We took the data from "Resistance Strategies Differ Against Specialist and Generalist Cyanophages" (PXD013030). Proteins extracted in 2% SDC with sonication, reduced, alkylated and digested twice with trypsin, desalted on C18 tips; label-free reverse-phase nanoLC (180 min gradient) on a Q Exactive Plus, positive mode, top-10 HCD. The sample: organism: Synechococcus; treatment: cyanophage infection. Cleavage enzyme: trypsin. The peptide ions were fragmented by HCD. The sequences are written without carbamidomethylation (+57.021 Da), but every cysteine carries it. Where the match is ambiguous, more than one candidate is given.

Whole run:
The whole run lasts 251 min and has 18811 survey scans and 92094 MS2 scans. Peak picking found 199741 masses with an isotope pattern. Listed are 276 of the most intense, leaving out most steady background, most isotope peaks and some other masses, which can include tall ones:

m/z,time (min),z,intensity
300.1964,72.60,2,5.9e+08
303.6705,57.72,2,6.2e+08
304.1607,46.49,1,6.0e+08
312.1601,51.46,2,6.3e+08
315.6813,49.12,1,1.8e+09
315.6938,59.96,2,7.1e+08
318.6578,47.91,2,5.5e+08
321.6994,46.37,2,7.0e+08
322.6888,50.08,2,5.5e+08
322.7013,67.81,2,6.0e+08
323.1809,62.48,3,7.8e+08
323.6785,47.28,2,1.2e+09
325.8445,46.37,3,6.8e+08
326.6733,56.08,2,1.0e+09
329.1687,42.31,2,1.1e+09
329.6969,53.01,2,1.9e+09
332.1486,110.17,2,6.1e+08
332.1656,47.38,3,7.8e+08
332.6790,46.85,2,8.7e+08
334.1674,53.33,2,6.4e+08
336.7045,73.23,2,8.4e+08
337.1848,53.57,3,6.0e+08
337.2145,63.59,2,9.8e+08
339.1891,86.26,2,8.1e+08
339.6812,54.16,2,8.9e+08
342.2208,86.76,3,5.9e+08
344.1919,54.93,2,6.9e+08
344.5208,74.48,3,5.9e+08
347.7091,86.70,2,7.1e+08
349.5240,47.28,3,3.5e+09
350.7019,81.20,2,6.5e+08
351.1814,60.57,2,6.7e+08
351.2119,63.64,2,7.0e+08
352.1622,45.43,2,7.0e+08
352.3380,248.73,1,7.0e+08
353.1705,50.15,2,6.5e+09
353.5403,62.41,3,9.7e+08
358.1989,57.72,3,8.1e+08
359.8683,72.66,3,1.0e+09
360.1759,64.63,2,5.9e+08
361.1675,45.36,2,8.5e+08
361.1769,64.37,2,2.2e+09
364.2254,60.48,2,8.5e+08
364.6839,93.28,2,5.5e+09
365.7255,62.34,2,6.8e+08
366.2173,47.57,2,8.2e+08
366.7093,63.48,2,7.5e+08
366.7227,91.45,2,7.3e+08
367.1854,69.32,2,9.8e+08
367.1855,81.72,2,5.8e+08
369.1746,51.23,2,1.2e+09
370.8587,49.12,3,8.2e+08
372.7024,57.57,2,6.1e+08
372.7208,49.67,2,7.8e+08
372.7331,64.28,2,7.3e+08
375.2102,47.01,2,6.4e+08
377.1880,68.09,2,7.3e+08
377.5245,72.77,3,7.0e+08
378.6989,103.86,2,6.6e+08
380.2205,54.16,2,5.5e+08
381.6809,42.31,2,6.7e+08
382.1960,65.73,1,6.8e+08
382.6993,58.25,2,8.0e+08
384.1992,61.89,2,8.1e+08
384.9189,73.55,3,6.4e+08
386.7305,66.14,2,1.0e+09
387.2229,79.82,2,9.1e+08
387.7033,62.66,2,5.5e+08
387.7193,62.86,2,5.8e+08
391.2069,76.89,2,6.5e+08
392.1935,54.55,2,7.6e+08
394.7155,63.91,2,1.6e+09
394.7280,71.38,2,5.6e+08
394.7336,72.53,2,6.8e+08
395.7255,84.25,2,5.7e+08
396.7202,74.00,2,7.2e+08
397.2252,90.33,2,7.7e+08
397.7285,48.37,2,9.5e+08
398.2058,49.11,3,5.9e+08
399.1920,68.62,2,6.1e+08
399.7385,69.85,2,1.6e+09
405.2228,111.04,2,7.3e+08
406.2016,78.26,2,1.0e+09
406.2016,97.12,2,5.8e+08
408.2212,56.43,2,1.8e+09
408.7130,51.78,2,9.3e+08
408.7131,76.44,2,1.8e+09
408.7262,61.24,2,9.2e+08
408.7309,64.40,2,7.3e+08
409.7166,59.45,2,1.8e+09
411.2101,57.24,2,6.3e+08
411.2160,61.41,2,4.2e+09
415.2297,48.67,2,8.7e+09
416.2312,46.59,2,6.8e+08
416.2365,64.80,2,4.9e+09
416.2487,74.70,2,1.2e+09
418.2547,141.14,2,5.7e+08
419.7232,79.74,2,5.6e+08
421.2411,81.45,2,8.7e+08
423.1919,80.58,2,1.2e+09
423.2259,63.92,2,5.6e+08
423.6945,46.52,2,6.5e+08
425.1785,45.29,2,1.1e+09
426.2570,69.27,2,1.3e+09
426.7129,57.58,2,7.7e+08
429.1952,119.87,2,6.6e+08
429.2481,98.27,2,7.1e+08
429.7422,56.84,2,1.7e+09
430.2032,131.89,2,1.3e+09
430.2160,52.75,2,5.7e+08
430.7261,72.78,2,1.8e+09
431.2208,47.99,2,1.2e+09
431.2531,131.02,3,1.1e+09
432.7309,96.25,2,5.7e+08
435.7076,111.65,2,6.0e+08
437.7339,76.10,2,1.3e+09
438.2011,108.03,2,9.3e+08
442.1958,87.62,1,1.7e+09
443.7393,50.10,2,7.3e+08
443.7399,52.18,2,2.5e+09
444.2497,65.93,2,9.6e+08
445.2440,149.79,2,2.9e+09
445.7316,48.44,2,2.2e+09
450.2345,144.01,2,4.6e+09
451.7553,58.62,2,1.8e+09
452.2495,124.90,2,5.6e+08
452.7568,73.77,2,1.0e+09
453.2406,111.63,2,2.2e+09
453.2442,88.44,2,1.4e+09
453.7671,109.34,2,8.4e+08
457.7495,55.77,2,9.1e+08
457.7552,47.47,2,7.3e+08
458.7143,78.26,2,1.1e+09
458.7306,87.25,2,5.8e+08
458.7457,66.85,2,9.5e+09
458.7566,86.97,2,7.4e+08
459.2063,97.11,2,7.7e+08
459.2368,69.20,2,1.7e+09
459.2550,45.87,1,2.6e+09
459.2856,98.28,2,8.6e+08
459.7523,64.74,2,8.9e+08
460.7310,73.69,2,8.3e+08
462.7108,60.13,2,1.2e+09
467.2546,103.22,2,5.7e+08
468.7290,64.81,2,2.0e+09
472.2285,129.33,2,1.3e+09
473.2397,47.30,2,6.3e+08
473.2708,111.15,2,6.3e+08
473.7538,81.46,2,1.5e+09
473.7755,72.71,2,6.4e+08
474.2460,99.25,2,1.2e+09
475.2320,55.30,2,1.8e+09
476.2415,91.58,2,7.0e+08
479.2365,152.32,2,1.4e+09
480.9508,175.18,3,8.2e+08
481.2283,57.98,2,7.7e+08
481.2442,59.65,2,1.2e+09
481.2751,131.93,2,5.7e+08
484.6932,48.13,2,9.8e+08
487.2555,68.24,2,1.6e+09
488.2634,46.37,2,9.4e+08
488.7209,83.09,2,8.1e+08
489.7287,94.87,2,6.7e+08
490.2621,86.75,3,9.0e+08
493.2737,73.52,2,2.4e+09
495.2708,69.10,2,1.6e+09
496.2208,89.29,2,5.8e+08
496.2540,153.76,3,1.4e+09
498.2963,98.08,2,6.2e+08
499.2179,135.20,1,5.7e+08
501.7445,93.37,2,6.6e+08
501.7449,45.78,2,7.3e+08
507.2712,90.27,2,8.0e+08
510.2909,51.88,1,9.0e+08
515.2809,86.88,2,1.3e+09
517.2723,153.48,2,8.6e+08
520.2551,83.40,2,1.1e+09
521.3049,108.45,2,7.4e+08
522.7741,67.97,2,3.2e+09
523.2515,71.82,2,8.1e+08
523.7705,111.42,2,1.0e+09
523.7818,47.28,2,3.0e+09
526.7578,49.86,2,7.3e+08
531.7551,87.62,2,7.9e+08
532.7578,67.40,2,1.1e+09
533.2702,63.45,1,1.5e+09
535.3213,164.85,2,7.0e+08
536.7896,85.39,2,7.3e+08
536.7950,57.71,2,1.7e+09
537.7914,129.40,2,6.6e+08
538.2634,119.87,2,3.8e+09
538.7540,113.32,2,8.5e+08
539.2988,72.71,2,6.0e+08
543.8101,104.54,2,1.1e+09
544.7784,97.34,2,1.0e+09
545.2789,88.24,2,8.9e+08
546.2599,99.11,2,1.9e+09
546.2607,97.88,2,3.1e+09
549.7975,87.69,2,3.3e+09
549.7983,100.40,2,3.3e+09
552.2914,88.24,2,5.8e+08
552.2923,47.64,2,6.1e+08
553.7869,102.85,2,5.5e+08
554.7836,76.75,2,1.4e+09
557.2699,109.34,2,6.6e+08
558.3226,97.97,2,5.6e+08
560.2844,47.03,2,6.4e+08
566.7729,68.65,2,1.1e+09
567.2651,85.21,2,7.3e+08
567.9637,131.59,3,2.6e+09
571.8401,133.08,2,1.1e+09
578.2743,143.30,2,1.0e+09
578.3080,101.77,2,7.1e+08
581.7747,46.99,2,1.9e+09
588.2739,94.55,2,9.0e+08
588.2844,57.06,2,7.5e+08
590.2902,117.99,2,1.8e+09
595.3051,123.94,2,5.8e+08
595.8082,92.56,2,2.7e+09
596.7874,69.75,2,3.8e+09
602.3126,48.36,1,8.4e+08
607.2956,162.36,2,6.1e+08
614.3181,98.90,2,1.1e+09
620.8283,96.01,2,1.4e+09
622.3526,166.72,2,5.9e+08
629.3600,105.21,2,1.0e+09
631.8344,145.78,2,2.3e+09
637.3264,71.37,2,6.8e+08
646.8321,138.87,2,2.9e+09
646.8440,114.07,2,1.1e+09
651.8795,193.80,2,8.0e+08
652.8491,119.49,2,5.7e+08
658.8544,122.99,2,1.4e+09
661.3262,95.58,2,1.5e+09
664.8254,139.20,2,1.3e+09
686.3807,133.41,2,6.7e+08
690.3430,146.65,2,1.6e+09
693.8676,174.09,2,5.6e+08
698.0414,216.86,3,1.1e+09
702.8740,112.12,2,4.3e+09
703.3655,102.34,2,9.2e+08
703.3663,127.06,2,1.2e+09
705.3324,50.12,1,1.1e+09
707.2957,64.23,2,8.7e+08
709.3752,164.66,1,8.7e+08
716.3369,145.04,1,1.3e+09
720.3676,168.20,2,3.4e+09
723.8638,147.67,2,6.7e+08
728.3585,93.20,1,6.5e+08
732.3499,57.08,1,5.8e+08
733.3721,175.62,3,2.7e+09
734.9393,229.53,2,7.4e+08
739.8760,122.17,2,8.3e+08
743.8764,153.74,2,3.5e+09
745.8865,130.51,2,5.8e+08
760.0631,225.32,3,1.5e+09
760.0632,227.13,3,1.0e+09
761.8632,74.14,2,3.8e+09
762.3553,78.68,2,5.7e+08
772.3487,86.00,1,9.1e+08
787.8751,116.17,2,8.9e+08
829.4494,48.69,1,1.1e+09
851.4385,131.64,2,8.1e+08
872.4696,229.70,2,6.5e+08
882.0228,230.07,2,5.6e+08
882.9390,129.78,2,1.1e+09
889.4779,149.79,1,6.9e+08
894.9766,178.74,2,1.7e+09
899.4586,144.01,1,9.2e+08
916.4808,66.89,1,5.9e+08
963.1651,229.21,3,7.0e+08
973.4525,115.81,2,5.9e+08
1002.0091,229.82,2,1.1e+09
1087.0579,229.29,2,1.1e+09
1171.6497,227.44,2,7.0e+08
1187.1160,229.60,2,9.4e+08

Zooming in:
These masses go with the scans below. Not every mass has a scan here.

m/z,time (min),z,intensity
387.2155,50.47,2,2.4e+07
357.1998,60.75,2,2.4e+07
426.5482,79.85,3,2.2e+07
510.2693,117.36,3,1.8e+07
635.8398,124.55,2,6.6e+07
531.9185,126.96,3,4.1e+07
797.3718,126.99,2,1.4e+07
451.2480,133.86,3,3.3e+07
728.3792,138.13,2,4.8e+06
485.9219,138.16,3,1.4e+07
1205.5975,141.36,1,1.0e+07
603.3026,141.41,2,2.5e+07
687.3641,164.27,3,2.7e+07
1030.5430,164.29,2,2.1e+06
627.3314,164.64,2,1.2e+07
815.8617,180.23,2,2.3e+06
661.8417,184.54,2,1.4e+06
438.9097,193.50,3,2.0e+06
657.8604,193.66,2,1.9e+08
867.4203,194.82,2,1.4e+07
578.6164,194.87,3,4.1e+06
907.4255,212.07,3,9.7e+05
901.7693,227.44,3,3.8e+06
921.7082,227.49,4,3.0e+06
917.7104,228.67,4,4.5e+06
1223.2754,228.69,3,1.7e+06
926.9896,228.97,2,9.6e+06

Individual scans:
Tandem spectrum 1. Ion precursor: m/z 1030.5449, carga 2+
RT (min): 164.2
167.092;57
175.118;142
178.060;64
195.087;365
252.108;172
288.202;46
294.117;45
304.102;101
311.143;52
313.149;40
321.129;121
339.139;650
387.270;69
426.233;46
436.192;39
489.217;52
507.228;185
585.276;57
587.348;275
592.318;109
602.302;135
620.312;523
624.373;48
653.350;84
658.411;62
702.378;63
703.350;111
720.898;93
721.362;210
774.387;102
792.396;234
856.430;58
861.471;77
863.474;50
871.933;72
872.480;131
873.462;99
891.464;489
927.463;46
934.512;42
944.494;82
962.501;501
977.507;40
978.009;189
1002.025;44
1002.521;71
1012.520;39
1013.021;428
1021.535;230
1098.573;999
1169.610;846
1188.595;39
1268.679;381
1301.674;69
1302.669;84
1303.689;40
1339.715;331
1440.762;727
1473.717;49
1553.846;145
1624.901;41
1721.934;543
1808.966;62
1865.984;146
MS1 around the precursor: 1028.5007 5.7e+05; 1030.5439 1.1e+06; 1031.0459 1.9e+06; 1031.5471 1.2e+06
Rank 1: GHGSPAITAVAPEGLDAEVLR, probability 0.99
Annotated peaks: 1098.573 [y10] | 1169.610 [y11] | 1440.762 [y14] | 339.139 [b4] | 1721.934 [y17] | 620.312 [b7] | 962.501 [b11] | 891.464 [b10] | 1268.679 [y12] | 195.087 [b2] | 1339.715 [y13] | 587.348 [y5] | 792.396 [b9] | 1021.535 [precursor-H2O^2] | 721.362 [b8] | 507.228 [b6] | 252.108 [b3] | 1865.984 [y19] | 1553.846 [y15] | 175.118 [y1] | 602.302 [b7-H2O] | 872.480 [y8] | 321.129 [b4-H2O] | 703.350 [b8-H2O] | 592.318 [a7] | 774.387 [b9-H2O] | 944.494 [b11-H2O] | 861.471 [y17^2] | 1002.521 [y20^2 M+1] | 387.270 [y3] | 702.378 [y6] | 1808.966 [y18] | 167.092 [a2] | 311.143 [a4] | 489.217 [b6-H2O] | 863.474 [a10] | 1473.717 [b16] | 288.202 [y2] | 1002.025 [y20^2] | 934.512 [a11] | 313.149 [int(GSPA)] | 1188.595 [b13] | 436.192 [b5]

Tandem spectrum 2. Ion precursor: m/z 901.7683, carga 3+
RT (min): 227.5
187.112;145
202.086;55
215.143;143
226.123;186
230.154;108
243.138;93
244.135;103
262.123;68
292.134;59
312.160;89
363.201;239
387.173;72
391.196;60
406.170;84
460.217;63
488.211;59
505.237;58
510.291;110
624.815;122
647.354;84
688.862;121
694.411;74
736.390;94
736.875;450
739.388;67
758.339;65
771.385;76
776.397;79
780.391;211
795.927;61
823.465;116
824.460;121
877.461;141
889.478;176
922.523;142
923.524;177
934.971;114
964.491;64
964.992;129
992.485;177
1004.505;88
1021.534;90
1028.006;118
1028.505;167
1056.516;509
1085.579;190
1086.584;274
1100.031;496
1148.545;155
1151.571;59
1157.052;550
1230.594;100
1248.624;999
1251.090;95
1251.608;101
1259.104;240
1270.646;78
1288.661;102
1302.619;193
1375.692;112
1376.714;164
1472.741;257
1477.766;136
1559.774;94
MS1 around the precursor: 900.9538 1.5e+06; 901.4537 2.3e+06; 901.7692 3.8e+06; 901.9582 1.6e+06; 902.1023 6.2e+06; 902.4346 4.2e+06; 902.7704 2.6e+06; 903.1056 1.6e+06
Rank 1: VSGFNSGADDYLTKPFDLEELMVR, probability 0.99
Annotated peaks: 1248.624 [y10] | 1157.052 [y20^2] | 1056.516 [y18^2] | 1100.031 [y19^2] | 1259.104 [y22^2] | 363.201 [a4] | 1302.619 [y23^2] | 992.485 [y16^2] | 889.478 [y7] | 1028.505 [y17^2 M+1] | 1376.714 [y11] | 1148.545 [y20-NH3^2] | 877.461 [y14^2] | 1477.766 [y12] | 624.815 [y10^2] | 688.862 [y11^2] | 1028.006 [y17^2] | 934.971 [y15^2] | 1230.594 [y21^2] | 1004.505 [y8] | 647.354 [y5] | 406.170 [int(SGFN)] | 776.397 [y6] | 739.388 [y12^2] | 795.927 [y13^2] | 391.196 [b4] | 488.211 [b5-NH3] | 1151.571 [y9] | 505.237 [b5]

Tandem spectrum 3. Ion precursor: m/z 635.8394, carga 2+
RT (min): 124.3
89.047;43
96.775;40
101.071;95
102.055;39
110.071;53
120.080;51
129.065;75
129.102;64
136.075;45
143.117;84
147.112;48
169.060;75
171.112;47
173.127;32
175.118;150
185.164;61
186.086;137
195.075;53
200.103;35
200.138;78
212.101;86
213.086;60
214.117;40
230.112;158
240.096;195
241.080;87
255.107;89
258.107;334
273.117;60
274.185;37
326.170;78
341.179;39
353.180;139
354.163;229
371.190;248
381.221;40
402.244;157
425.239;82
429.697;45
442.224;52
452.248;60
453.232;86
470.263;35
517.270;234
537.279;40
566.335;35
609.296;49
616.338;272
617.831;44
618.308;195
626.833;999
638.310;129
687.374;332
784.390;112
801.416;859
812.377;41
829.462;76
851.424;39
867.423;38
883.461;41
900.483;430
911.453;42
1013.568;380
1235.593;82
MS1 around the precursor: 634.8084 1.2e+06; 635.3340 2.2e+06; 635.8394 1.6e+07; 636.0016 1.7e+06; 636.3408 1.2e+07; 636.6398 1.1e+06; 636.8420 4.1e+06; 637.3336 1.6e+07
Rank 1: QELVNAVDQVR, probability 0.99
Annotated peaks: 626.833 [precursor-H2O^2] | 801.416 [y7] | 900.483 [y8] | 1013.568 [y9] | 258.107 [b2] | 687.374 [y6] | 616.338 [y5] | 371.190 [b3] | 517.270 [y4] | 354.163 [b3-NH3] | 240.096 [b2-H2O] | 230.112 [a2] | 402.244 [y3] | 175.118 [y1] | 353.180 [b3-H2O] | 186.086 [int(NA)] | 638.310 [b6-NH3] | 784.390 [y7-NH3] | 101.071 [a1] | 241.080 [b2-NH3] | 453.232 [b4-NH3] | 143.117 [int(AV-CO)] | 452.248 [b4-H2O] | 442.224 [int(VDQV)] | 171.112 [int(AV)] | 883.461 [y8-NH3] | 214.117 [int(VN)] | 851.424 [b8-H2O] | 102.055 [Imm-E] | 274.185 [y2] | 470.263 [b4]

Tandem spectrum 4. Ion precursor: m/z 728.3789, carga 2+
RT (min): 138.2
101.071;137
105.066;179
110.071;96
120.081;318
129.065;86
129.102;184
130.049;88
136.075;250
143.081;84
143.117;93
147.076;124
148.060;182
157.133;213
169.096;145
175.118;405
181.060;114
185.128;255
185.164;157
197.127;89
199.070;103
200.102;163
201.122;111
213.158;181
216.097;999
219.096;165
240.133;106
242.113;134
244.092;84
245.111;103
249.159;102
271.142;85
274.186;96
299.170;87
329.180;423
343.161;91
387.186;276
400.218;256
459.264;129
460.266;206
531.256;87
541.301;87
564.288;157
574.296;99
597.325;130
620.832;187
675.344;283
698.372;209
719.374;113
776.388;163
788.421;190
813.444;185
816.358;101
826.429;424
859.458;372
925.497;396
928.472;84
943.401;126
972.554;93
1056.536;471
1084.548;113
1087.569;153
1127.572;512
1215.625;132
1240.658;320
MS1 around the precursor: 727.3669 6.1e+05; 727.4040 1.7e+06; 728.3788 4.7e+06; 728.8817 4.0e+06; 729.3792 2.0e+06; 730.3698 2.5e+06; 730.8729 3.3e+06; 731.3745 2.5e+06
Rank 1: SQLAMVQTHWVR, probability 0.99
Annotated peaks: 216.097 [b2] | 1127.572 [y9] | 1056.536 [y8] | 826.429 [y6] | 329.180 [b3] | 175.118 [y1] | 925.497 [y7] | 1240.658 [y10] | 400.218 [b4] | 185.128 [int(LA)] | 157.133 [int(LA-CO)] | 698.372 [y5] | 460.266 [y3] | 620.832 [y10^2] | 564.288 [y9^2] | 101.071 [Imm-Q] | 597.325 [y4] | 719.374 [precursor-H2O^2] | 199.070 [b2-NH3] | 110.071 [Imm-H] | 274.186 [y2] | 531.256 [b5]

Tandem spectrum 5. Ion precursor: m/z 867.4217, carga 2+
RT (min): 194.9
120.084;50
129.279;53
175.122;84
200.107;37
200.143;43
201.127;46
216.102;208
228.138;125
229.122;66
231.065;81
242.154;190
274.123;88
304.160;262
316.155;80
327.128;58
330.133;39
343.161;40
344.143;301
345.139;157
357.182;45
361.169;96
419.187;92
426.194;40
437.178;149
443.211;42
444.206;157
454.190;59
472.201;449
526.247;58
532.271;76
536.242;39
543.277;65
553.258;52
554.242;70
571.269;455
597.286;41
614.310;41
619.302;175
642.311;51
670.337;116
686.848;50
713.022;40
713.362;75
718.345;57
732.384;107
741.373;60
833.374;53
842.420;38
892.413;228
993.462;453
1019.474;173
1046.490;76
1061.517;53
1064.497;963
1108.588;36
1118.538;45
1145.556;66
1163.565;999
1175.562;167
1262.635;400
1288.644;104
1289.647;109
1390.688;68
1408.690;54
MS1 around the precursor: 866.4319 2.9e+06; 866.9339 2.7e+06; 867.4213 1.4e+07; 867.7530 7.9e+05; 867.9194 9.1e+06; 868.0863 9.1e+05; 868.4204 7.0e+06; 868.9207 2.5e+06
Rank 1: DDLQVVATCLSLDER, probability 0.99
Annotated peaks: 1163.565 [y10] | 1064.497 [y9] | 571.269 [b5] | 993.462 [y8] | 472.201 [b4] | 1262.635 [y11] | 344.143 [b3] | 304.160 [y2] | 892.413 [y7] | 619.302 [y5] | 444.206 [a4] | 670.337 [b6] | 732.384 [y6] | 419.187 [y3] | 274.123 [int(CL)] | 532.271 [y4] | 1046.490 [y9-H2O] | 554.242 [b5-NH3] | 1390.688 [y12] | 1145.556 [y10-H2O] | 543.277 [a5] | 741.373 [b7] | 454.190 [b4-H2O] | 553.258 [b5-H2O] | 686.848 [y12-H2O^2] | 842.420 [b8]

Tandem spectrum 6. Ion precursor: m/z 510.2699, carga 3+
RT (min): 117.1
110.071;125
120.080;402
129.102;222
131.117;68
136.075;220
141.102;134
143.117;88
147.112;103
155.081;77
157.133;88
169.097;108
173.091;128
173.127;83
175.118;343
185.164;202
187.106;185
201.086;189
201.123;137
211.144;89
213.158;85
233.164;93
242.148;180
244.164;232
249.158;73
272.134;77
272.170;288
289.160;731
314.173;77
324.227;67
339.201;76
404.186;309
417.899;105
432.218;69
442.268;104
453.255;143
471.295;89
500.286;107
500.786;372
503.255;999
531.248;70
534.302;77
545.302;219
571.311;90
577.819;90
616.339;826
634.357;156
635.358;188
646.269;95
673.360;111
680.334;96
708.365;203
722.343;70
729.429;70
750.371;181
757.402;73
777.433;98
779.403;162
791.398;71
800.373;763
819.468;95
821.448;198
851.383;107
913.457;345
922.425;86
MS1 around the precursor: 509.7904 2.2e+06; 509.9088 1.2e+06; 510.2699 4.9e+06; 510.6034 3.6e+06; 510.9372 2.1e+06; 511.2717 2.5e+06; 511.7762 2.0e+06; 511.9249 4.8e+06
Rank 1: KEAIENDLIVDNR, probability 0.50; or KEALENDLIVDNR, probability 0.50
Mass alone cannot separate the I and L versions.
Annotated peaks under the best match: 503.255 [y4] | 616.339 [y5] | 800.373 [b7] | 289.160 [y2] | 913.457 [b8] | 175.118 [y1] | 404.186 [y3] | 442.268 [b4] | 571.311 [b5] | 272.134 [y2-NH3] | 729.429 [y6]

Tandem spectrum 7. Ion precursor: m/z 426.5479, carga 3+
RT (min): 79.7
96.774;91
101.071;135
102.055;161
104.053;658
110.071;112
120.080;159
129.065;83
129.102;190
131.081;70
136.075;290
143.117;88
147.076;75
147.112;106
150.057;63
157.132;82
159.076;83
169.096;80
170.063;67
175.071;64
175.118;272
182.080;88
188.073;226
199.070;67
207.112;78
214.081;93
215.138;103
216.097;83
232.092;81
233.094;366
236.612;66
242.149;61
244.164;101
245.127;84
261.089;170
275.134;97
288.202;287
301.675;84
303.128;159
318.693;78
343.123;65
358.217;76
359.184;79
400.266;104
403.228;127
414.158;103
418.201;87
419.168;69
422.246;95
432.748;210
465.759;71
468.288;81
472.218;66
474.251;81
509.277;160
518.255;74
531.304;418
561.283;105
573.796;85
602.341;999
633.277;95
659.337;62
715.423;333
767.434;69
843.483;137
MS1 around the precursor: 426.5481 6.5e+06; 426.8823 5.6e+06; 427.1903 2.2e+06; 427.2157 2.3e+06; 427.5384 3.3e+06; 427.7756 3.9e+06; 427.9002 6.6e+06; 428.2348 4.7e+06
Rank 1: MESSGAIAMRPK, probability 0.99
Annotated peaks: 602.341 [y5] | 104.053 [Imm-M] | 531.304 [y4] | 233.094 [a2] | 715.423 [y6] | 129.102 [y1-H2O] | 261.089 [b2] | 102.055 [Imm-E] | 509.277 [y10^2] | 303.128 [int(SSGA)] | 843.483 [y8] | 101.071 [int(GA-CO)] | 147.112 [y1] | 400.266 [y3] | 244.164 [y2] | 422.246 [y8^2] | 214.081 [int(SSG-H2O)] | 573.796 [y11^2] | 301.675 [y5^2] | 216.097 [int(SGA)] | 129.065 [int(GA)] | 232.092 [int(SSG)] | 359.184 [int(AMR)] | 358.217 [y6^2] | 147.076 [int(SS-CO)] | 465.759 [y9^2] | 175.071 [int(SS)] | 242.149 [int(GAI)]

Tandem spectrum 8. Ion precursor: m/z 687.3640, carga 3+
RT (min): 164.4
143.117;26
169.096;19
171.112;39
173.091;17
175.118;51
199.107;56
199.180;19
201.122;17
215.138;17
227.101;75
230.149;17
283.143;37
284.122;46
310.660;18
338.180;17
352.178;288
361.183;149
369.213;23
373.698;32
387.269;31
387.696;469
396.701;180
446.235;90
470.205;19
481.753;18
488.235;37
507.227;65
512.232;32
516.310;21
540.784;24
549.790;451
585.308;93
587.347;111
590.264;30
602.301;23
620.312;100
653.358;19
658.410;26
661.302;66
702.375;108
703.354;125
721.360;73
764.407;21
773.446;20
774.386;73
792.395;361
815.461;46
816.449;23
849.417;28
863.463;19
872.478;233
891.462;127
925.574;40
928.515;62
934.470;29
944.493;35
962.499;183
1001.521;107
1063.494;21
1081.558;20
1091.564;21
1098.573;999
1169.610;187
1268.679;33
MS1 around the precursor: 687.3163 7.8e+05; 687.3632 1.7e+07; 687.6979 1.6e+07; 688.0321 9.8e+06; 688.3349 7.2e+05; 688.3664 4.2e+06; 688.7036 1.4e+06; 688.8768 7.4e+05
Same neutral mass as scan 1, at another charge and at about the same time. Shared peaks include that scan's y1, y3, y5, y6, y8, y10, y11 and y12.
Rank 1: GHGSPAITAVAPEGLDAEVLR, probability 0.99
Annotated peaks: 1098.573 [y10] | 387.696 [b9-H2O^2] | 549.790 [y10^2] | 792.395 [b9] | 352.178 [b8-H2O^2] | 872.478 [y8] | 1169.610 [y11] | 962.499 [b11] | 396.701 [b9^2] | 361.183 [b8^2] | 891.462 [b10] | 703.354 [b8-H2O] | 587.347 [y5] | 702.375 [y6] | 1001.521 [y9] | 620.312 [b7] | 585.308 [y11^2] | 446.235 [b10^2] | 227.101 [int(PE)] | 774.386 [b9-H2O] | 721.360 [b8] | 507.227 [b6] | 199.107 [int(PE-CO)] | 175.118 [y1] | 815.461 [y7] | 284.122 [int(PEG)] | 171.112 [int(AV)] | 944.493 [b11-H2O] | 1268.679 [y12] | 512.232 [int(PEGLD)] | 387.269 [y3] | 934.470 [b20-H2O^2] | 143.117 [int(AV-CO)] | 540.784 [y10-H2O^2] | 369.213 [int(SPAI)] | 602.301 [b7-H2O] | 516.310 [y4] | 169.096 [int(PA)] | 863.463 [a10] | 481.753 [b11^2] | 310.660 [b7^2] | 173.091 [int(TA)] | 215.138 [int(IT)]

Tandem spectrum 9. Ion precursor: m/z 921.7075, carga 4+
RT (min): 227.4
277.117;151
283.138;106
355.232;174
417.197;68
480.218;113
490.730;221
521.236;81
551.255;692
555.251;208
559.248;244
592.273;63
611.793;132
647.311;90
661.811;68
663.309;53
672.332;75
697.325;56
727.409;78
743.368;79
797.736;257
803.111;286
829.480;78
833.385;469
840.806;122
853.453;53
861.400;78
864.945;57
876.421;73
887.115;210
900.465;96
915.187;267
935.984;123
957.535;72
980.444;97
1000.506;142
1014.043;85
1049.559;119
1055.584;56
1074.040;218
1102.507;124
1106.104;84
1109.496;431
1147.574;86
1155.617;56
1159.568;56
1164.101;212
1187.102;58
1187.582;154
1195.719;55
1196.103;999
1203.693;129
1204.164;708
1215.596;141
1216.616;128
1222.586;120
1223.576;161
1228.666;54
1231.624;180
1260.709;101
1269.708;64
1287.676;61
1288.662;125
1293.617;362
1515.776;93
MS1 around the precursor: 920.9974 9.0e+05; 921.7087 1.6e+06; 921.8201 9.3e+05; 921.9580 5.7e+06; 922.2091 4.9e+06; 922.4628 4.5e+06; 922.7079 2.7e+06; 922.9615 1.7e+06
Rank 1: HNEVAPGQFELAPFFEAANVATDHQQLTM(ox)TILK, probability 0.90
Annotated peaks: 1196.103 [y21^2] | 551.255 [b5] | 833.385 [b8] | 1109.496 [b10] | 1293.617 [b12] | 797.736 [y21^3] | 559.248 [int(PGQFE)] | 490.730 [b9^2] | 1074.040 [y19^2] | 1164.101 [y21-CH4SO^2] | 555.251 [b10^2] | 1231.624 [y22^2] | 1187.582 [y21-NH3^2] | 277.117 [int(FE)] | 1000.506 [y18^2] | 611.793 [b11^2] | 935.984 [y17^2] | 1222.586 [b11] | 480.218 [b4] | 283.138 [int(PGQ)] | 900.465 [y16^2] | 1515.776 [y13] | 647.311 [b12^2] | 1147.574 [y20^2] | 521.236 [int(PFFE)] | 672.332 [int(PGQFEL)] | 417.197 [b8^2] | 592.273 [int(PFFEA)] | 1187.102 [y21-H2O^2] | 864.945 [y15^2] | 1228.666 [y10] | 663.309 [int(PFFEAA)]

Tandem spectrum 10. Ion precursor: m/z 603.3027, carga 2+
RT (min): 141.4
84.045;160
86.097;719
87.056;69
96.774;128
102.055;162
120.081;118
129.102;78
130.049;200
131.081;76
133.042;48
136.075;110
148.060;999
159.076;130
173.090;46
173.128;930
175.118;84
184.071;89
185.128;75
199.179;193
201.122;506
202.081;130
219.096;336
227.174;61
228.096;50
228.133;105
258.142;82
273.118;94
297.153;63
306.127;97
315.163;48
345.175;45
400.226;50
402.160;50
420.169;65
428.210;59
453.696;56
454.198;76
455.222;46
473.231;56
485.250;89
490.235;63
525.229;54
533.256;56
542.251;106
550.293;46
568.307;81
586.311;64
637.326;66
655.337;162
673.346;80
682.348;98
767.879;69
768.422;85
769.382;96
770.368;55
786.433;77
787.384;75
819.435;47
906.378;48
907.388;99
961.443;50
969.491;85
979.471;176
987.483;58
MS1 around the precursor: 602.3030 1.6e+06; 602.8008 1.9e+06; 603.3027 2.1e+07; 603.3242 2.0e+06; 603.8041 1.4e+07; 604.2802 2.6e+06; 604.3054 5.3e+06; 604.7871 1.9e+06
Rank 1: SIGSTGGLLNSAE, probability 0.99
Annotated peaks: 148.060 [y1] | 173.128 [a2] | 86.097 [Imm-L/I] | 201.122 [b2] | 219.096 [y2] | 130.049 [y1-H2O] | 199.179 [int(LL-CO)] | 655.337 [b8-H2O] | 102.055 [Imm-E] | 84.045 [Imm-E-H2O] | 202.081 [int(NS)] | 159.076 [int(TG)] | 542.251 [b7-H2O] | 228.133 [int(LN)] | 306.127 [y3] | 273.118 [int(NSA)] | 184.071 [int(NS-H2O)] | 768.422 [b9-H2O] | 969.491 [b11-H2O] | 258.142 [b3] | 673.346 [b8] | 786.433 [b9] | 131.081 [int(TG-CO)] | 87.056 [Imm-N] | 420.169 [y4] | 297.153 [int(LNS-H2O)] | 227.174 [int(LL)] | 428.210 [b5-H2O] | 533.256 [y5] | 402.160 [y4-H2O] | 315.163 [int(LNS)] | 345.175 [b4]

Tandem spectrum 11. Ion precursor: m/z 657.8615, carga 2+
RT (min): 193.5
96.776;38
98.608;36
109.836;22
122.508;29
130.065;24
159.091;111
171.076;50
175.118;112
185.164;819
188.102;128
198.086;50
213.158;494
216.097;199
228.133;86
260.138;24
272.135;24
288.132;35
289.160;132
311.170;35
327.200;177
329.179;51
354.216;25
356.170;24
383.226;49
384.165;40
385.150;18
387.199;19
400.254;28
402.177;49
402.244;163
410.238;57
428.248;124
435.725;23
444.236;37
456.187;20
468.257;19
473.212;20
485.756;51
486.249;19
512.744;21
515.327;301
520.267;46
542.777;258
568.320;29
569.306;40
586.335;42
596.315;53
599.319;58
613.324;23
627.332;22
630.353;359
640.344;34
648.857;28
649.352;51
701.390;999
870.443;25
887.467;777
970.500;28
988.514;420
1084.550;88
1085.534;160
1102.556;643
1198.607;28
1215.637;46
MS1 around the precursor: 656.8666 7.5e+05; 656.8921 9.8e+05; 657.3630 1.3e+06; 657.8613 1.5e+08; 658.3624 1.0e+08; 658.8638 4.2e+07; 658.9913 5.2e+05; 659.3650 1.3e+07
Rank 1: VLNTWADILNR, probability 0.65; or VINTWADIINR, probability 0.35
Mass alone cannot separate the I and L versions.
Annotated peaks under the best match: 701.390 [y6] | 185.164 [a2] | 887.467 [y7] | 1102.556 [y9] | 213.158 [b2] | 988.514 [y8] | 630.353 [y5] | 515.327 [y4] | 542.777 [y9-H2O^2] | 216.097 [int(NT)] | 327.200 [b3] | 402.244 [y3] | 1085.534 [y9-NH3] | 289.160 [y2] | 188.102 [int(NT-CO)] | 428.248 [b4] | 175.118 [y1] | 159.091 [Imm-W] | 1084.550 [y9-H2O] | 228.133 [int(LN)] | 599.319 [y10-H2O^2] | 410.238 [b4-H2O] | 596.315 [b5-H2O] | 485.756 [y8-H2O^2] | 329.179 [int(LNT)] | 198.086 [int(NT-H2O)] | 402.177 [int(NTW)] | 1215.637 [y10] | 384.165 [int(NTW-H2O)] | 444.236 [y7^2] | 311.170 [int(LNT-H2O)] | 288.132 [int(TW)] | 1198.607 [y10-NH3] | 648.857 [precursor-H2O^2] | 400.254 [a4] | 970.500 [y8-H2O] | 870.443 [y7-NH3] | 272.135 [y2-NH3] | 260.138 [int(TW-CO)] | 435.725 [y7-NH3^2] | 613.324 [y5-NH3] | 473.212 [int(NTWA)] | 486.249 [y8-NH3^2]

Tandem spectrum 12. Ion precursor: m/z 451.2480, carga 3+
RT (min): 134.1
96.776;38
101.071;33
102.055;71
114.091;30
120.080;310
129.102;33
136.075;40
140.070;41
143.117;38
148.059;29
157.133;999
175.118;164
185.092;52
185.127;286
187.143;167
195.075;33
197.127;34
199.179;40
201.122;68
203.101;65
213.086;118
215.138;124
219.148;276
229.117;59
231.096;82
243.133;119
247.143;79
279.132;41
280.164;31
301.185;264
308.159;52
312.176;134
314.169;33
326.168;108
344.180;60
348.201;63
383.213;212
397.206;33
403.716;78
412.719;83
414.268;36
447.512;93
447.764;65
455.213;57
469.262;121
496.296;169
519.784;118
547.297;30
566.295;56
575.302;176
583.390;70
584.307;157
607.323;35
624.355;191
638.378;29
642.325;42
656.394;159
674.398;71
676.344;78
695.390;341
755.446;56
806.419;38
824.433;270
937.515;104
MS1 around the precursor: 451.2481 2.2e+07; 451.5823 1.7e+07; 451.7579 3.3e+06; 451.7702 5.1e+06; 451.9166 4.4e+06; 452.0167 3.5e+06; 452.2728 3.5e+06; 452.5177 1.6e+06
Rank 1: no peptide assigned

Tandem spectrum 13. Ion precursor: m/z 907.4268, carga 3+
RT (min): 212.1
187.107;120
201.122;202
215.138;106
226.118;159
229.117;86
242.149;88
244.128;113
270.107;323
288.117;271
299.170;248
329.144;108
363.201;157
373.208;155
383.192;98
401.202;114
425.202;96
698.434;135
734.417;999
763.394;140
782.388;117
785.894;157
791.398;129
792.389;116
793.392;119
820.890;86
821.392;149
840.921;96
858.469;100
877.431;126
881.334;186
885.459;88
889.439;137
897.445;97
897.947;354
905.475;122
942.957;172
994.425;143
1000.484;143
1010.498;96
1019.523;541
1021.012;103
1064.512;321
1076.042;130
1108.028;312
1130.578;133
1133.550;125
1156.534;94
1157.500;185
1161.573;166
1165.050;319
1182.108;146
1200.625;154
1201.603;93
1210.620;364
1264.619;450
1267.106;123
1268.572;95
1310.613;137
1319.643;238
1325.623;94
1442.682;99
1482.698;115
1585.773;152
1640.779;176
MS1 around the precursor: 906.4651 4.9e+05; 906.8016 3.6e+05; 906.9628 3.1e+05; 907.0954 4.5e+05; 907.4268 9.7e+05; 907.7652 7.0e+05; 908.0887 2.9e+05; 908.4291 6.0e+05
Rank 1: VSGFNSGADDYLTKPFDLEELM(ox)VR picked at isotope +1, probability 0.85; or VSGFN(deam)SGADDYLTKPFDLEELM(ox)VR, probability 0.05
Deamidation and a 13C precursor both add about 1 Da.
Annotated peaks under the best match: 1264.619 [y10] | 1064.512 [y18^2] | 1165.050 [y20^2] | 1108.028 [y19^2] | 226.118 [b3-H2O] | 1200.625 [y10-CH4SO] | 1000.484 [y16^2] | 1310.613 [y23^2] | 1267.106 [y22^2] | 905.475 [y7] | 187.107 [b2] | 793.392 [y6 M+1] | 792.389 [y6] | 244.128 [b3] | 1156.534 [y20-NH3^2] | 885.459 [y14^2]

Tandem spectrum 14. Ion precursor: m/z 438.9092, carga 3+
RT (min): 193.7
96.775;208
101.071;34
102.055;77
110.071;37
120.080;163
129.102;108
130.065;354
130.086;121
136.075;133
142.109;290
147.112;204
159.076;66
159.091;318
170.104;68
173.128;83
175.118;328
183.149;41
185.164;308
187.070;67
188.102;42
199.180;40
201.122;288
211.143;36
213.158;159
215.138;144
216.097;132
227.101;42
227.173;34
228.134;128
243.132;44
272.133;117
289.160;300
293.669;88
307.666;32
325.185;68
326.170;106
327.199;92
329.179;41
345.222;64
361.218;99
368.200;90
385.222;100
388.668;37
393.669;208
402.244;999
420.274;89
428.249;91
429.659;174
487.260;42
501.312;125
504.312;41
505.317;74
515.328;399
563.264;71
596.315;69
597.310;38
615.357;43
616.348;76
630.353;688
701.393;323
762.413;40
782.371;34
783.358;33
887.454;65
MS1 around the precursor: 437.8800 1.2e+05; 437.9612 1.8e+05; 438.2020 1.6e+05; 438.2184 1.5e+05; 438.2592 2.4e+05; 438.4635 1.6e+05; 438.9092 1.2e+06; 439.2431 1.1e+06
Rank 1: VLNTWADILNR, probability 0.65; or VINTWADIINR, probability 0.35
Mass alone cannot separate the I and L versions.
Annotated peaks under the best match: 402.244 [y3] | 630.353 [y5] | 515.328 [y4] | 175.118 [y1] | 701.393 [y6] | 159.091 [Imm-W] | 185.164 [a2] | 289.160 [y2] | 213.158 [b2] | 216.097 [int(NT)] | 228.134 [int(LN)] | 272.133 [y2-NH3] | 327.199 [b3] | 428.249 [b4] | 596.315 [b5-H2O] | 187.070 [int(AD)] | 159.076 [int(AD-CO)] | 188.102 [int(NT-CO)] | 329.179 [int(LNT)] | 199.180 [int(IL-CO)] | 227.173 [int(IL)] | 783.358 [b7-NH3]

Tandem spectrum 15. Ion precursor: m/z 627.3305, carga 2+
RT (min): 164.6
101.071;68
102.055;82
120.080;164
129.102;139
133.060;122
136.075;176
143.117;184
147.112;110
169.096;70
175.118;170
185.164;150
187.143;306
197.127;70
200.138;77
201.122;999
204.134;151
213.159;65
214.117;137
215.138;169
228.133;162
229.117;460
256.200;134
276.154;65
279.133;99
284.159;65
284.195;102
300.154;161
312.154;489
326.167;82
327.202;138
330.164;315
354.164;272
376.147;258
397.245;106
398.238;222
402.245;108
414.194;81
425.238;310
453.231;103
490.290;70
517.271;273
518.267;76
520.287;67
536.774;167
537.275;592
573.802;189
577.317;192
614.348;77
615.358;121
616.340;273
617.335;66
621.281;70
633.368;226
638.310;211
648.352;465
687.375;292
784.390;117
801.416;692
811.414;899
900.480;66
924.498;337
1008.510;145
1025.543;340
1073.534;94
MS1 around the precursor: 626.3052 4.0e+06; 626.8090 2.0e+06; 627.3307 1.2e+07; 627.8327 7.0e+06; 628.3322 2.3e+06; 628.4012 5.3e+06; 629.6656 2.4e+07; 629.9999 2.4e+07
Relative to scan 3, this peptide measures about 17.02 Da lighter. Shared peaks include scan 3's y1, y3, y4, y5, y6, y7 and y8. Moved by the same mass: scan 3's b3 to 354.164.
Rank 1: (pyro)-QELVNAVDQVR, probability 0.90
Annotated peaks: 801.416 [y7] | 425.238 [a4] | 687.375 [y6] | 616.340 [y5] | 517.271 [y4] | 354.164 [b3] | 398.238 [int(LVNA)] | 638.310 [b6] | 175.118 [y1] | 327.202 [int(LVN)] | 784.390 [y7-NH3] | 402.245 [y3] | 453.231 [b4] | 326.167 [a3] | 102.055 [Imm-E] | 414.194 [int(AVDQ)] | 621.281 [b6-NH3] | 101.071 [Imm-Q] | 900.480 [y8]

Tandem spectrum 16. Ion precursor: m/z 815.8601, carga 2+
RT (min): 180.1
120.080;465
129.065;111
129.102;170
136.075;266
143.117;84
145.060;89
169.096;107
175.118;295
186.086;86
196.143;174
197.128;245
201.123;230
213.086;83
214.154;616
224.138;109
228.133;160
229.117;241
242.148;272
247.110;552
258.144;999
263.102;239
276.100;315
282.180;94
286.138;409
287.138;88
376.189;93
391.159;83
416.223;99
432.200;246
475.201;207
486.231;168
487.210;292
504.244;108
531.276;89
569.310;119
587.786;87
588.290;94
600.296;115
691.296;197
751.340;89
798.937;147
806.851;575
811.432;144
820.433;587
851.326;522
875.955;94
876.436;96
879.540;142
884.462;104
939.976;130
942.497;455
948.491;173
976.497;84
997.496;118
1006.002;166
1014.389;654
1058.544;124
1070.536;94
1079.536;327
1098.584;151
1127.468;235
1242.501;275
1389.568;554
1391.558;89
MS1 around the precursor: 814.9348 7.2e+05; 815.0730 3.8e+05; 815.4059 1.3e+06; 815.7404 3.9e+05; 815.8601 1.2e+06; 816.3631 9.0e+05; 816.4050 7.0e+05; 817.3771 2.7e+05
Rank 1: QIFDLYCCVRPC, probability 0.99
Annotated peaks: 1014.389 [y7] | 214.154 [a2] | 806.851 [precursor-H2O^2] | 1389.568 [y10] | 851.326 [y6] | 120.080 [Imm-F] | 276.100 [y2] | 1242.501 [y9] | 242.148 [b2] | 136.075 [Imm-Y] | 432.200 [y3] | 229.117 [int(DL)] | 263.102 [int(FD)] | 1127.468 [y8] | 201.123 [int(DL-CO)] | 691.296 [y5] | 486.231 [b4-H2O] | 600.296 [b5-NH3] | 224.138 [b2-H2O] | 504.244 [b4]

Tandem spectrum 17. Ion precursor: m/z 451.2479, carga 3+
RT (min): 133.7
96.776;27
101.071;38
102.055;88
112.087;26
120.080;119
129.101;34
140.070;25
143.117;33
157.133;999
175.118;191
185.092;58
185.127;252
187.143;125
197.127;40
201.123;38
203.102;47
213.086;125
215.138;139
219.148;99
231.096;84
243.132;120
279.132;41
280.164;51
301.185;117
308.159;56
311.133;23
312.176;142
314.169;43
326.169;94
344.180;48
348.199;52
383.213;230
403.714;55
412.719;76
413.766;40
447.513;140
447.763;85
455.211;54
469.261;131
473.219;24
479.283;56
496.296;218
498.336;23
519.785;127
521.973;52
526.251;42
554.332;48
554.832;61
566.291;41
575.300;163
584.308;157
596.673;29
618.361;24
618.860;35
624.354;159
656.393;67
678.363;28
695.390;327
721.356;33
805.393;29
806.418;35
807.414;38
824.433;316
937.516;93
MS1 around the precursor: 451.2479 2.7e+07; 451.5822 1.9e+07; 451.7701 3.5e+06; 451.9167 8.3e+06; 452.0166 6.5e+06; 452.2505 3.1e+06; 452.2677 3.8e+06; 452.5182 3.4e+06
Rank 1: unassigned

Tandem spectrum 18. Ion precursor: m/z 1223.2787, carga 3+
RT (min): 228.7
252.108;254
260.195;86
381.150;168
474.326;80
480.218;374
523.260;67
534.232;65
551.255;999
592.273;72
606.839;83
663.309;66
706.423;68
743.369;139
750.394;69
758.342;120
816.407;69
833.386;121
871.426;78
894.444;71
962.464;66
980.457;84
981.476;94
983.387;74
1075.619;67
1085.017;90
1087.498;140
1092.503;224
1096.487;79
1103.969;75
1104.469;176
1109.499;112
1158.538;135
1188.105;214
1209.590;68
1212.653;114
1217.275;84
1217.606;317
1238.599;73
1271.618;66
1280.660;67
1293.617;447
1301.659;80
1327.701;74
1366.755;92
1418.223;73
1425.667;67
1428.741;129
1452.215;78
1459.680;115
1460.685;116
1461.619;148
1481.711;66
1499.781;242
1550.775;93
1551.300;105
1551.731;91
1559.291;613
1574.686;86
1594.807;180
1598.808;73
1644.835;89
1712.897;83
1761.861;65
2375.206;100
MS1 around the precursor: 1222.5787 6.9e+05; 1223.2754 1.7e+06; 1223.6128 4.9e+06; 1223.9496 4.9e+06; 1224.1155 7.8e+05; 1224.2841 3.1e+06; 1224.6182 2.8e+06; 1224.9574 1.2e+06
Against scan 9, this peptide measures about 15.99 Da lighter. Shared peaks include that scan's b4, b5, b8, b10 and b12. Moved by the same mass, divided by the ion's charge: that scan's y13 to 1499.781, y21^2 to 1188.105.
Rank 1: HNEVAPGQFELAPFFEAANVATDHQQLTMTILK, probability 0.99
Annotated peaks: 551.255 [b5] | 1559.291 [y28^2] | 1293.617 [b12] | 480.218 [b4] | 1217.606 [precursor-NH3^3] | 252.108 [b2] | 1499.781 [y13] | 1188.105 [y21^2] | 1594.807 [y29^2] | 381.150 [b3] | 1428.741 [y12] | 833.386 [b8] | 1109.499 [b10] | 2375.206 [y21] | 1550.775 [y28-NH3^2] | 1085.017 [b20^2] | 260.195 [y2] | 1217.275 [precursor-H2O^3] | 980.457 [b9] | 606.839 [y10^2] | 1712.897 [y15] | 474.326 [y4] | 1327.701 [y11] | 1418.223 [y25^2] | 592.273 [int(PFFEA)] | 750.394 [y13^2] | 706.423 [y6] | 523.260 [a5] | 1075.619 [y9] | 1481.711 [b27^2] | 663.309 [int(PFFEAA)] | 534.232 [b5-NH3]

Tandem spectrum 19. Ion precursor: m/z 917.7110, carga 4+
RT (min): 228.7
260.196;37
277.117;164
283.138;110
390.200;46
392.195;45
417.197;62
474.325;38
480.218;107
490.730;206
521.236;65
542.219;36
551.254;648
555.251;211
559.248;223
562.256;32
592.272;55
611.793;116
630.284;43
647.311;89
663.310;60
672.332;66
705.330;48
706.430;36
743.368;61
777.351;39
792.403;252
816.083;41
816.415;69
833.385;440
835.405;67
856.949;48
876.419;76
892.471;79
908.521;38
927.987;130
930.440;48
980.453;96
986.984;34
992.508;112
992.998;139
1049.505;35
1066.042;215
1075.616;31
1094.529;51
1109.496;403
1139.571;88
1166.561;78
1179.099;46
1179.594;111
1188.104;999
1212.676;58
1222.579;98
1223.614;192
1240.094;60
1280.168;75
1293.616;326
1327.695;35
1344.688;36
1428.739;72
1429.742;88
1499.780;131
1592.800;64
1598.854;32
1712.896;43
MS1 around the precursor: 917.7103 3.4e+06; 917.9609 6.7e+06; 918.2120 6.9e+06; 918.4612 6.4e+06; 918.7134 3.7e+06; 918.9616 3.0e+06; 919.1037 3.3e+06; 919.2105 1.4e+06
Same neutral mass as scan 18, at another charge and at about the same time. The peaks in common include scan 18's y2, y4, y9, y11, y12, y13, y15 and y21^2.
Rank 1: HNEVAPGQFELAPFFEAANVATDHQQLTMTILK, probability 0.99
Annotated peaks: 1188.104 [y21^2] | 551.254 [b5] | 833.385 [b8] | 1109.496 [b10] | 1293.616 [b12] | 792.403 [y21^3] | 559.248 [int(PGQFE)] | 1066.042 [y19^2] | 555.251 [b10^2] | 490.730 [b9^2] | 1223.614 [y22^2] | 277.117 [int(FE)] | 1499.780 [y13] | 927.987 [y17^2] | 611.793 [b11^2] | 992.508 [y18^2] | 1179.594 [y21-NH3^2] | 283.138 [int(PGQ)] | 480.218 [b4] | 1222.579 [b11] | 980.453 [b9] | 647.311 [b12^2] | 1139.571 [y20^2] | 1429.742 [y12 M+1] | 892.471 [y16^2] | 1280.168 [y23^2] | 1428.739 [y12] | 816.415 [y22^3 M+1] | 672.332 [int(PGQFEL)] | 521.236 [int(PFFE)] | 417.197 [b8^2] | 663.310 [int(PFFEAA)] | 1212.676 [y10] | 592.272 [int(PFFEA)] | 856.949 [y15^2] | 705.330 [b7] | 1179.099 [y21-H2O^2] | 390.200 [int(FEL)] | 392.195 [int(PFF)] | 1712.896 [y15] | 816.083 [y22^3] | 474.325 [y4] | 260.196 [y2] | 1344.688 [y24^2] | 1327.695 [y11] | 1598.854 [y14] | 1075.616 [y9]

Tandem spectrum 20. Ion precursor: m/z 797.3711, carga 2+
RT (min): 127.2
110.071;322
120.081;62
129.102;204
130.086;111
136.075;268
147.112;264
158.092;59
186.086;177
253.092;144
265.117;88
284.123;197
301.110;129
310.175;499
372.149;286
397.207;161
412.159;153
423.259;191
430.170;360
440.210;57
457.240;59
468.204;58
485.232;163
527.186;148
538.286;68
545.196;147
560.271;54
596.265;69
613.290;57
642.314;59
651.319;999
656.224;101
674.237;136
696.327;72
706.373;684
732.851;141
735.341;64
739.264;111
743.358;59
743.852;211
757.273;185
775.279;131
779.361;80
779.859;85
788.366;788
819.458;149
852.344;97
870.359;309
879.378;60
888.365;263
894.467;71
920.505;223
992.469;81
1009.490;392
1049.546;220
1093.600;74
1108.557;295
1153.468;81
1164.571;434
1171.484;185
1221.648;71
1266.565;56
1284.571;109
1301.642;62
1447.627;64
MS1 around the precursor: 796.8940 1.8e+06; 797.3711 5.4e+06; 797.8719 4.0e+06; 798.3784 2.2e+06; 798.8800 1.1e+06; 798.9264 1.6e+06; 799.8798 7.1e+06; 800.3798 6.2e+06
Rank 1: EYHDETLPADIYK, probability 0.99
Annotated peaks: 651.319 [y11^2] | 788.366 [precursor-H2O^2] | 706.373 [y6] | 310.175 [y2] | 1164.571 [y10] | 430.170 [b3] | 110.071 [Imm-H] | 870.359 [b7-H2O] | 136.075 [Imm-Y] | 147.112 [y1] | 888.365 [b7] | 920.505 [y8] | 1049.546 [y9] | 129.102 [y1-H2O] | 284.123 [int(PAD)] | 423.259 [y3] | 757.273 [b6-H2O] | 1171.484 [b10] | 397.207 [int(LPAD)] | 412.159 [b3-H2O] | 819.458 [y7] | 527.186 [b4-H2O] | 545.196 [b4] | 253.092 [int(HD)] | 732.851 [y12^2] | 674.237 [b5] | 775.279 [b6] | 130.086 [y1-NH3] | 1284.571 [b11] | 656.224 [b5-H2O] | 265.117 [a2] | 1153.468 [b10-H2O] | 538.286 [y4] | 1447.627 [b12] | 1301.642 [y11] | 642.314 [y11-H2O^2] | 1266.565 [b11-H2O] | 560.271 [int(PADIY)]

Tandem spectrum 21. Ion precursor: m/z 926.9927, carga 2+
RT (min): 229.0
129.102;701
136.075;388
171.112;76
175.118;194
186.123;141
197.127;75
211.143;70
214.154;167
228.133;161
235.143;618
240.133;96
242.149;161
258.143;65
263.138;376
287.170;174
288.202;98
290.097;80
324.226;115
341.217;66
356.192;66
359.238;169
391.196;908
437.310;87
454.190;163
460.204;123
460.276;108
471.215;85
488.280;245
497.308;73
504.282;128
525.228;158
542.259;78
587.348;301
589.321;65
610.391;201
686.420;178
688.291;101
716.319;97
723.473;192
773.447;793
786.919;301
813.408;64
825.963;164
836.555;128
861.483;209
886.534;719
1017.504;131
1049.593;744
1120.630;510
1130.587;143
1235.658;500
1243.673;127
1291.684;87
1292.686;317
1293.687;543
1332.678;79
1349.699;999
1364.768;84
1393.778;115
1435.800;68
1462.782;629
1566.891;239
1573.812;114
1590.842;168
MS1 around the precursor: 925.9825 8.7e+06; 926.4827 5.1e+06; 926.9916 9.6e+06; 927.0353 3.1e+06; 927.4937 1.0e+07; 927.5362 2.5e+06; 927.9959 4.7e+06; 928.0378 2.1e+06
Rank 1: YVQLNDAYLSVVEALR, probability 0.99
Annotated peaks: 1349.699 [y12] | 391.196 [b3] | 773.447 [y7] | 1049.593 [y9] | 886.534 [y8] | 1462.782 [y13] | 235.143 [a2] | 1120.630 [y10] | 1235.658 [y11] | 136.075 [Imm-Y] | 263.138 [b2] | 587.348 [y5] | 786.919 [y14-H2O^2] | 488.280 [y4] | 175.118 [y1] | 686.420 [y6] | 359.238 [y3] | 1590.842 [y14] | 214.154 [int(QL-CO)] | 228.133 [int(VQ)] | 242.149 [int(QL)] | 504.282 [b4] | 1573.812 [y14-NH3] | 288.202 [y2] | 716.319 [b6-NH3] | 471.215 [int(QLND)] | 1332.678 [y12-NH3] | 356.192 [int(QLN)] | 341.217 [int(VQL)]

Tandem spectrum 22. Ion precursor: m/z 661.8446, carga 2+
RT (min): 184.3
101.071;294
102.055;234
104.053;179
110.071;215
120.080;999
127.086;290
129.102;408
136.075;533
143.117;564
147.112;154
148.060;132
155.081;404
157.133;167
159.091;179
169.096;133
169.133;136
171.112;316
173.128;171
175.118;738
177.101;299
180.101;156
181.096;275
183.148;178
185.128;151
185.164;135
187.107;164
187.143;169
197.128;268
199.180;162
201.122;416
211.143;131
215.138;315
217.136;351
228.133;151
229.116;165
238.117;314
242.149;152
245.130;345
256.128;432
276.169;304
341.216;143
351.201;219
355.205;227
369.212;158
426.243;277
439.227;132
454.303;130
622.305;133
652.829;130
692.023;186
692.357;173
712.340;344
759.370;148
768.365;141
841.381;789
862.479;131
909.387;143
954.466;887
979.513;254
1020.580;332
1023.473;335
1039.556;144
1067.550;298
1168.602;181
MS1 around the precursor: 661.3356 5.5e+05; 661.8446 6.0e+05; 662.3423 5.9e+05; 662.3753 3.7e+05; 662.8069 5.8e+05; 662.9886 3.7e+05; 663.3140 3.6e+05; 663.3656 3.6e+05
Rank 1: GPTLLECLTYR, probability 0.99
Annotated peaks: 954.466 [y7] | 841.381 [y6] | 175.118 [y1] | 136.075 [Imm-Y] | 256.128 [b3] | 155.081 [b2] | 712.340 [y5] | 238.117 [b3-H2O] | 1067.550 [y8] | 127.086 [a2] | 102.055 [Imm-E] | 351.201 [b4-H2O] | 1168.602 [y9] | 369.212 [b4] | 228.133 [a3] | 341.216 [a4] | 439.227 [y3] | 652.829 [precursor-H2O^2]

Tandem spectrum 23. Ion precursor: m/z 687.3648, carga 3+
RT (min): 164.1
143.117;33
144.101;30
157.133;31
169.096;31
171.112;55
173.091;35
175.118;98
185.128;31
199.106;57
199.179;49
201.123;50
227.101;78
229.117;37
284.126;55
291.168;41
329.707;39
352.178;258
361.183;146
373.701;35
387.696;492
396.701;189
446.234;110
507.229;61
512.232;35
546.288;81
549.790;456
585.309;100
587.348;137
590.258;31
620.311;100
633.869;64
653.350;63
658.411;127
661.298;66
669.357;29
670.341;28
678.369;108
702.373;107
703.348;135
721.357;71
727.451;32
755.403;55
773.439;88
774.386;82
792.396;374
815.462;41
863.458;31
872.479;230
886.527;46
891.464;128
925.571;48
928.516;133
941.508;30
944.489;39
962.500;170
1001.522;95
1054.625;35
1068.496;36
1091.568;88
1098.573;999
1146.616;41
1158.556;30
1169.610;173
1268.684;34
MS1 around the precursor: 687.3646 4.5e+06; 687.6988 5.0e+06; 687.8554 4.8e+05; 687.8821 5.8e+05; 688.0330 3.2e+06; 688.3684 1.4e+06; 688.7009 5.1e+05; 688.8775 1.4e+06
Same precursor as scan 8 and at about the same time. Shared peaks include that scan's y7, y8, y9, y10, y10^2, y11, y11^2 and y12.
Rank 1: GHGSPAITAVAPEGLDAEVLR, probability 0.99
Annotated peaks: 1098.573 [y10] | 387.696 [b9-H2O^2] | 549.790 [y10^2] | 792.396 [b9] | 352.178 [b8-H2O^2] | 872.479 [y8] | 396.701 [b9^2] | 1169.610 [y11] | 962.500 [b11] | 361.183 [b8^2] | 587.348 [y5] | 703.348 [b8-H2O] | 891.464 [b10] | 446.234 [b10^2] | 702.373 [y6] | 585.309 [y11^2] | 620.311 [b7] | 175.118 [y1] | 1001.522 [y9] | 774.386 [b9-H2O] | 227.101 [int(PE)] | 721.357 [b8] | 507.229 [b6] | 199.106 [int(PE-CO)] | 171.112 [int(AV)] | 201.123 [int(LD-CO)] | 815.462 [y7] | 944.489 [b11-H2O] | 229.117 [int(LD)] | 173.091 [int(TA)] | 512.232 [int(PEGLD)] | 1268.684 [y12] | 143.117 [int(AV-CO)] | 185.128 [int(AI)] | 157.133 [int(AI-CO)] | 169.096 [int(PA)]

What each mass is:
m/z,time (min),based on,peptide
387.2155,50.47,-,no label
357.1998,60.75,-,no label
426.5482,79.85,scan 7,MESSGAIAMRPK
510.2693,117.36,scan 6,KEAIENDLIVDNR (I or L uncertain)
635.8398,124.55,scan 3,QELVNAVDQVR
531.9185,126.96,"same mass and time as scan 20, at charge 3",EYHDETLPADIYK
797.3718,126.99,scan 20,EYHDETLPADIYK
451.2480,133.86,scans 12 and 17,no label
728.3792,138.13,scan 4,SQLAMVQTHWVR
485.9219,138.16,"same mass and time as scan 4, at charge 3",SQLAMVQTHWVR
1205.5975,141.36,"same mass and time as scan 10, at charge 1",SIGSTGGLLNSAE
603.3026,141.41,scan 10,SIGSTGGLLNSAE
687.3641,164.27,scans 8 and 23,GHGSPAITAVAPEGLDAEVLR
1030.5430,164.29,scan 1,GHGSPAITAVAPEGLDAEVLR
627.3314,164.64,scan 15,(pyro)-QELVNAVDQVR
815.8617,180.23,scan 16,QIFDLYCCVRPC
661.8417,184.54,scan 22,GPTLLECLTYR
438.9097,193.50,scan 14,VLNTWADILNR (I or L uncertain)
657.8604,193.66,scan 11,VLNTWADILNR (I or L uncertain)
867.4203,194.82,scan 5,DDLQVVATCLSLDER
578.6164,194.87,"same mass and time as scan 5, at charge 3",DDLQVVATCLSLDER
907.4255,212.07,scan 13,VSGFNSGADDYLTKPFDLEELM(ox)VR picked at isotope +1
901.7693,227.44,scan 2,VSGFNSGADDYLTKPFDLEELMVR
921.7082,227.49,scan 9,HNEVAPGQFELAPFFEAANVATDHQQLTM(ox)TILK
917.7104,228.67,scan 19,HNEVAPGQFELAPFFEAANVATDHQQLTMTILK
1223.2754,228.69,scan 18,HNEVAPGQFELAPFFEAANVATDHQQLTMTILK
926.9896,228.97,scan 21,YVQLNDAYLSVVEALR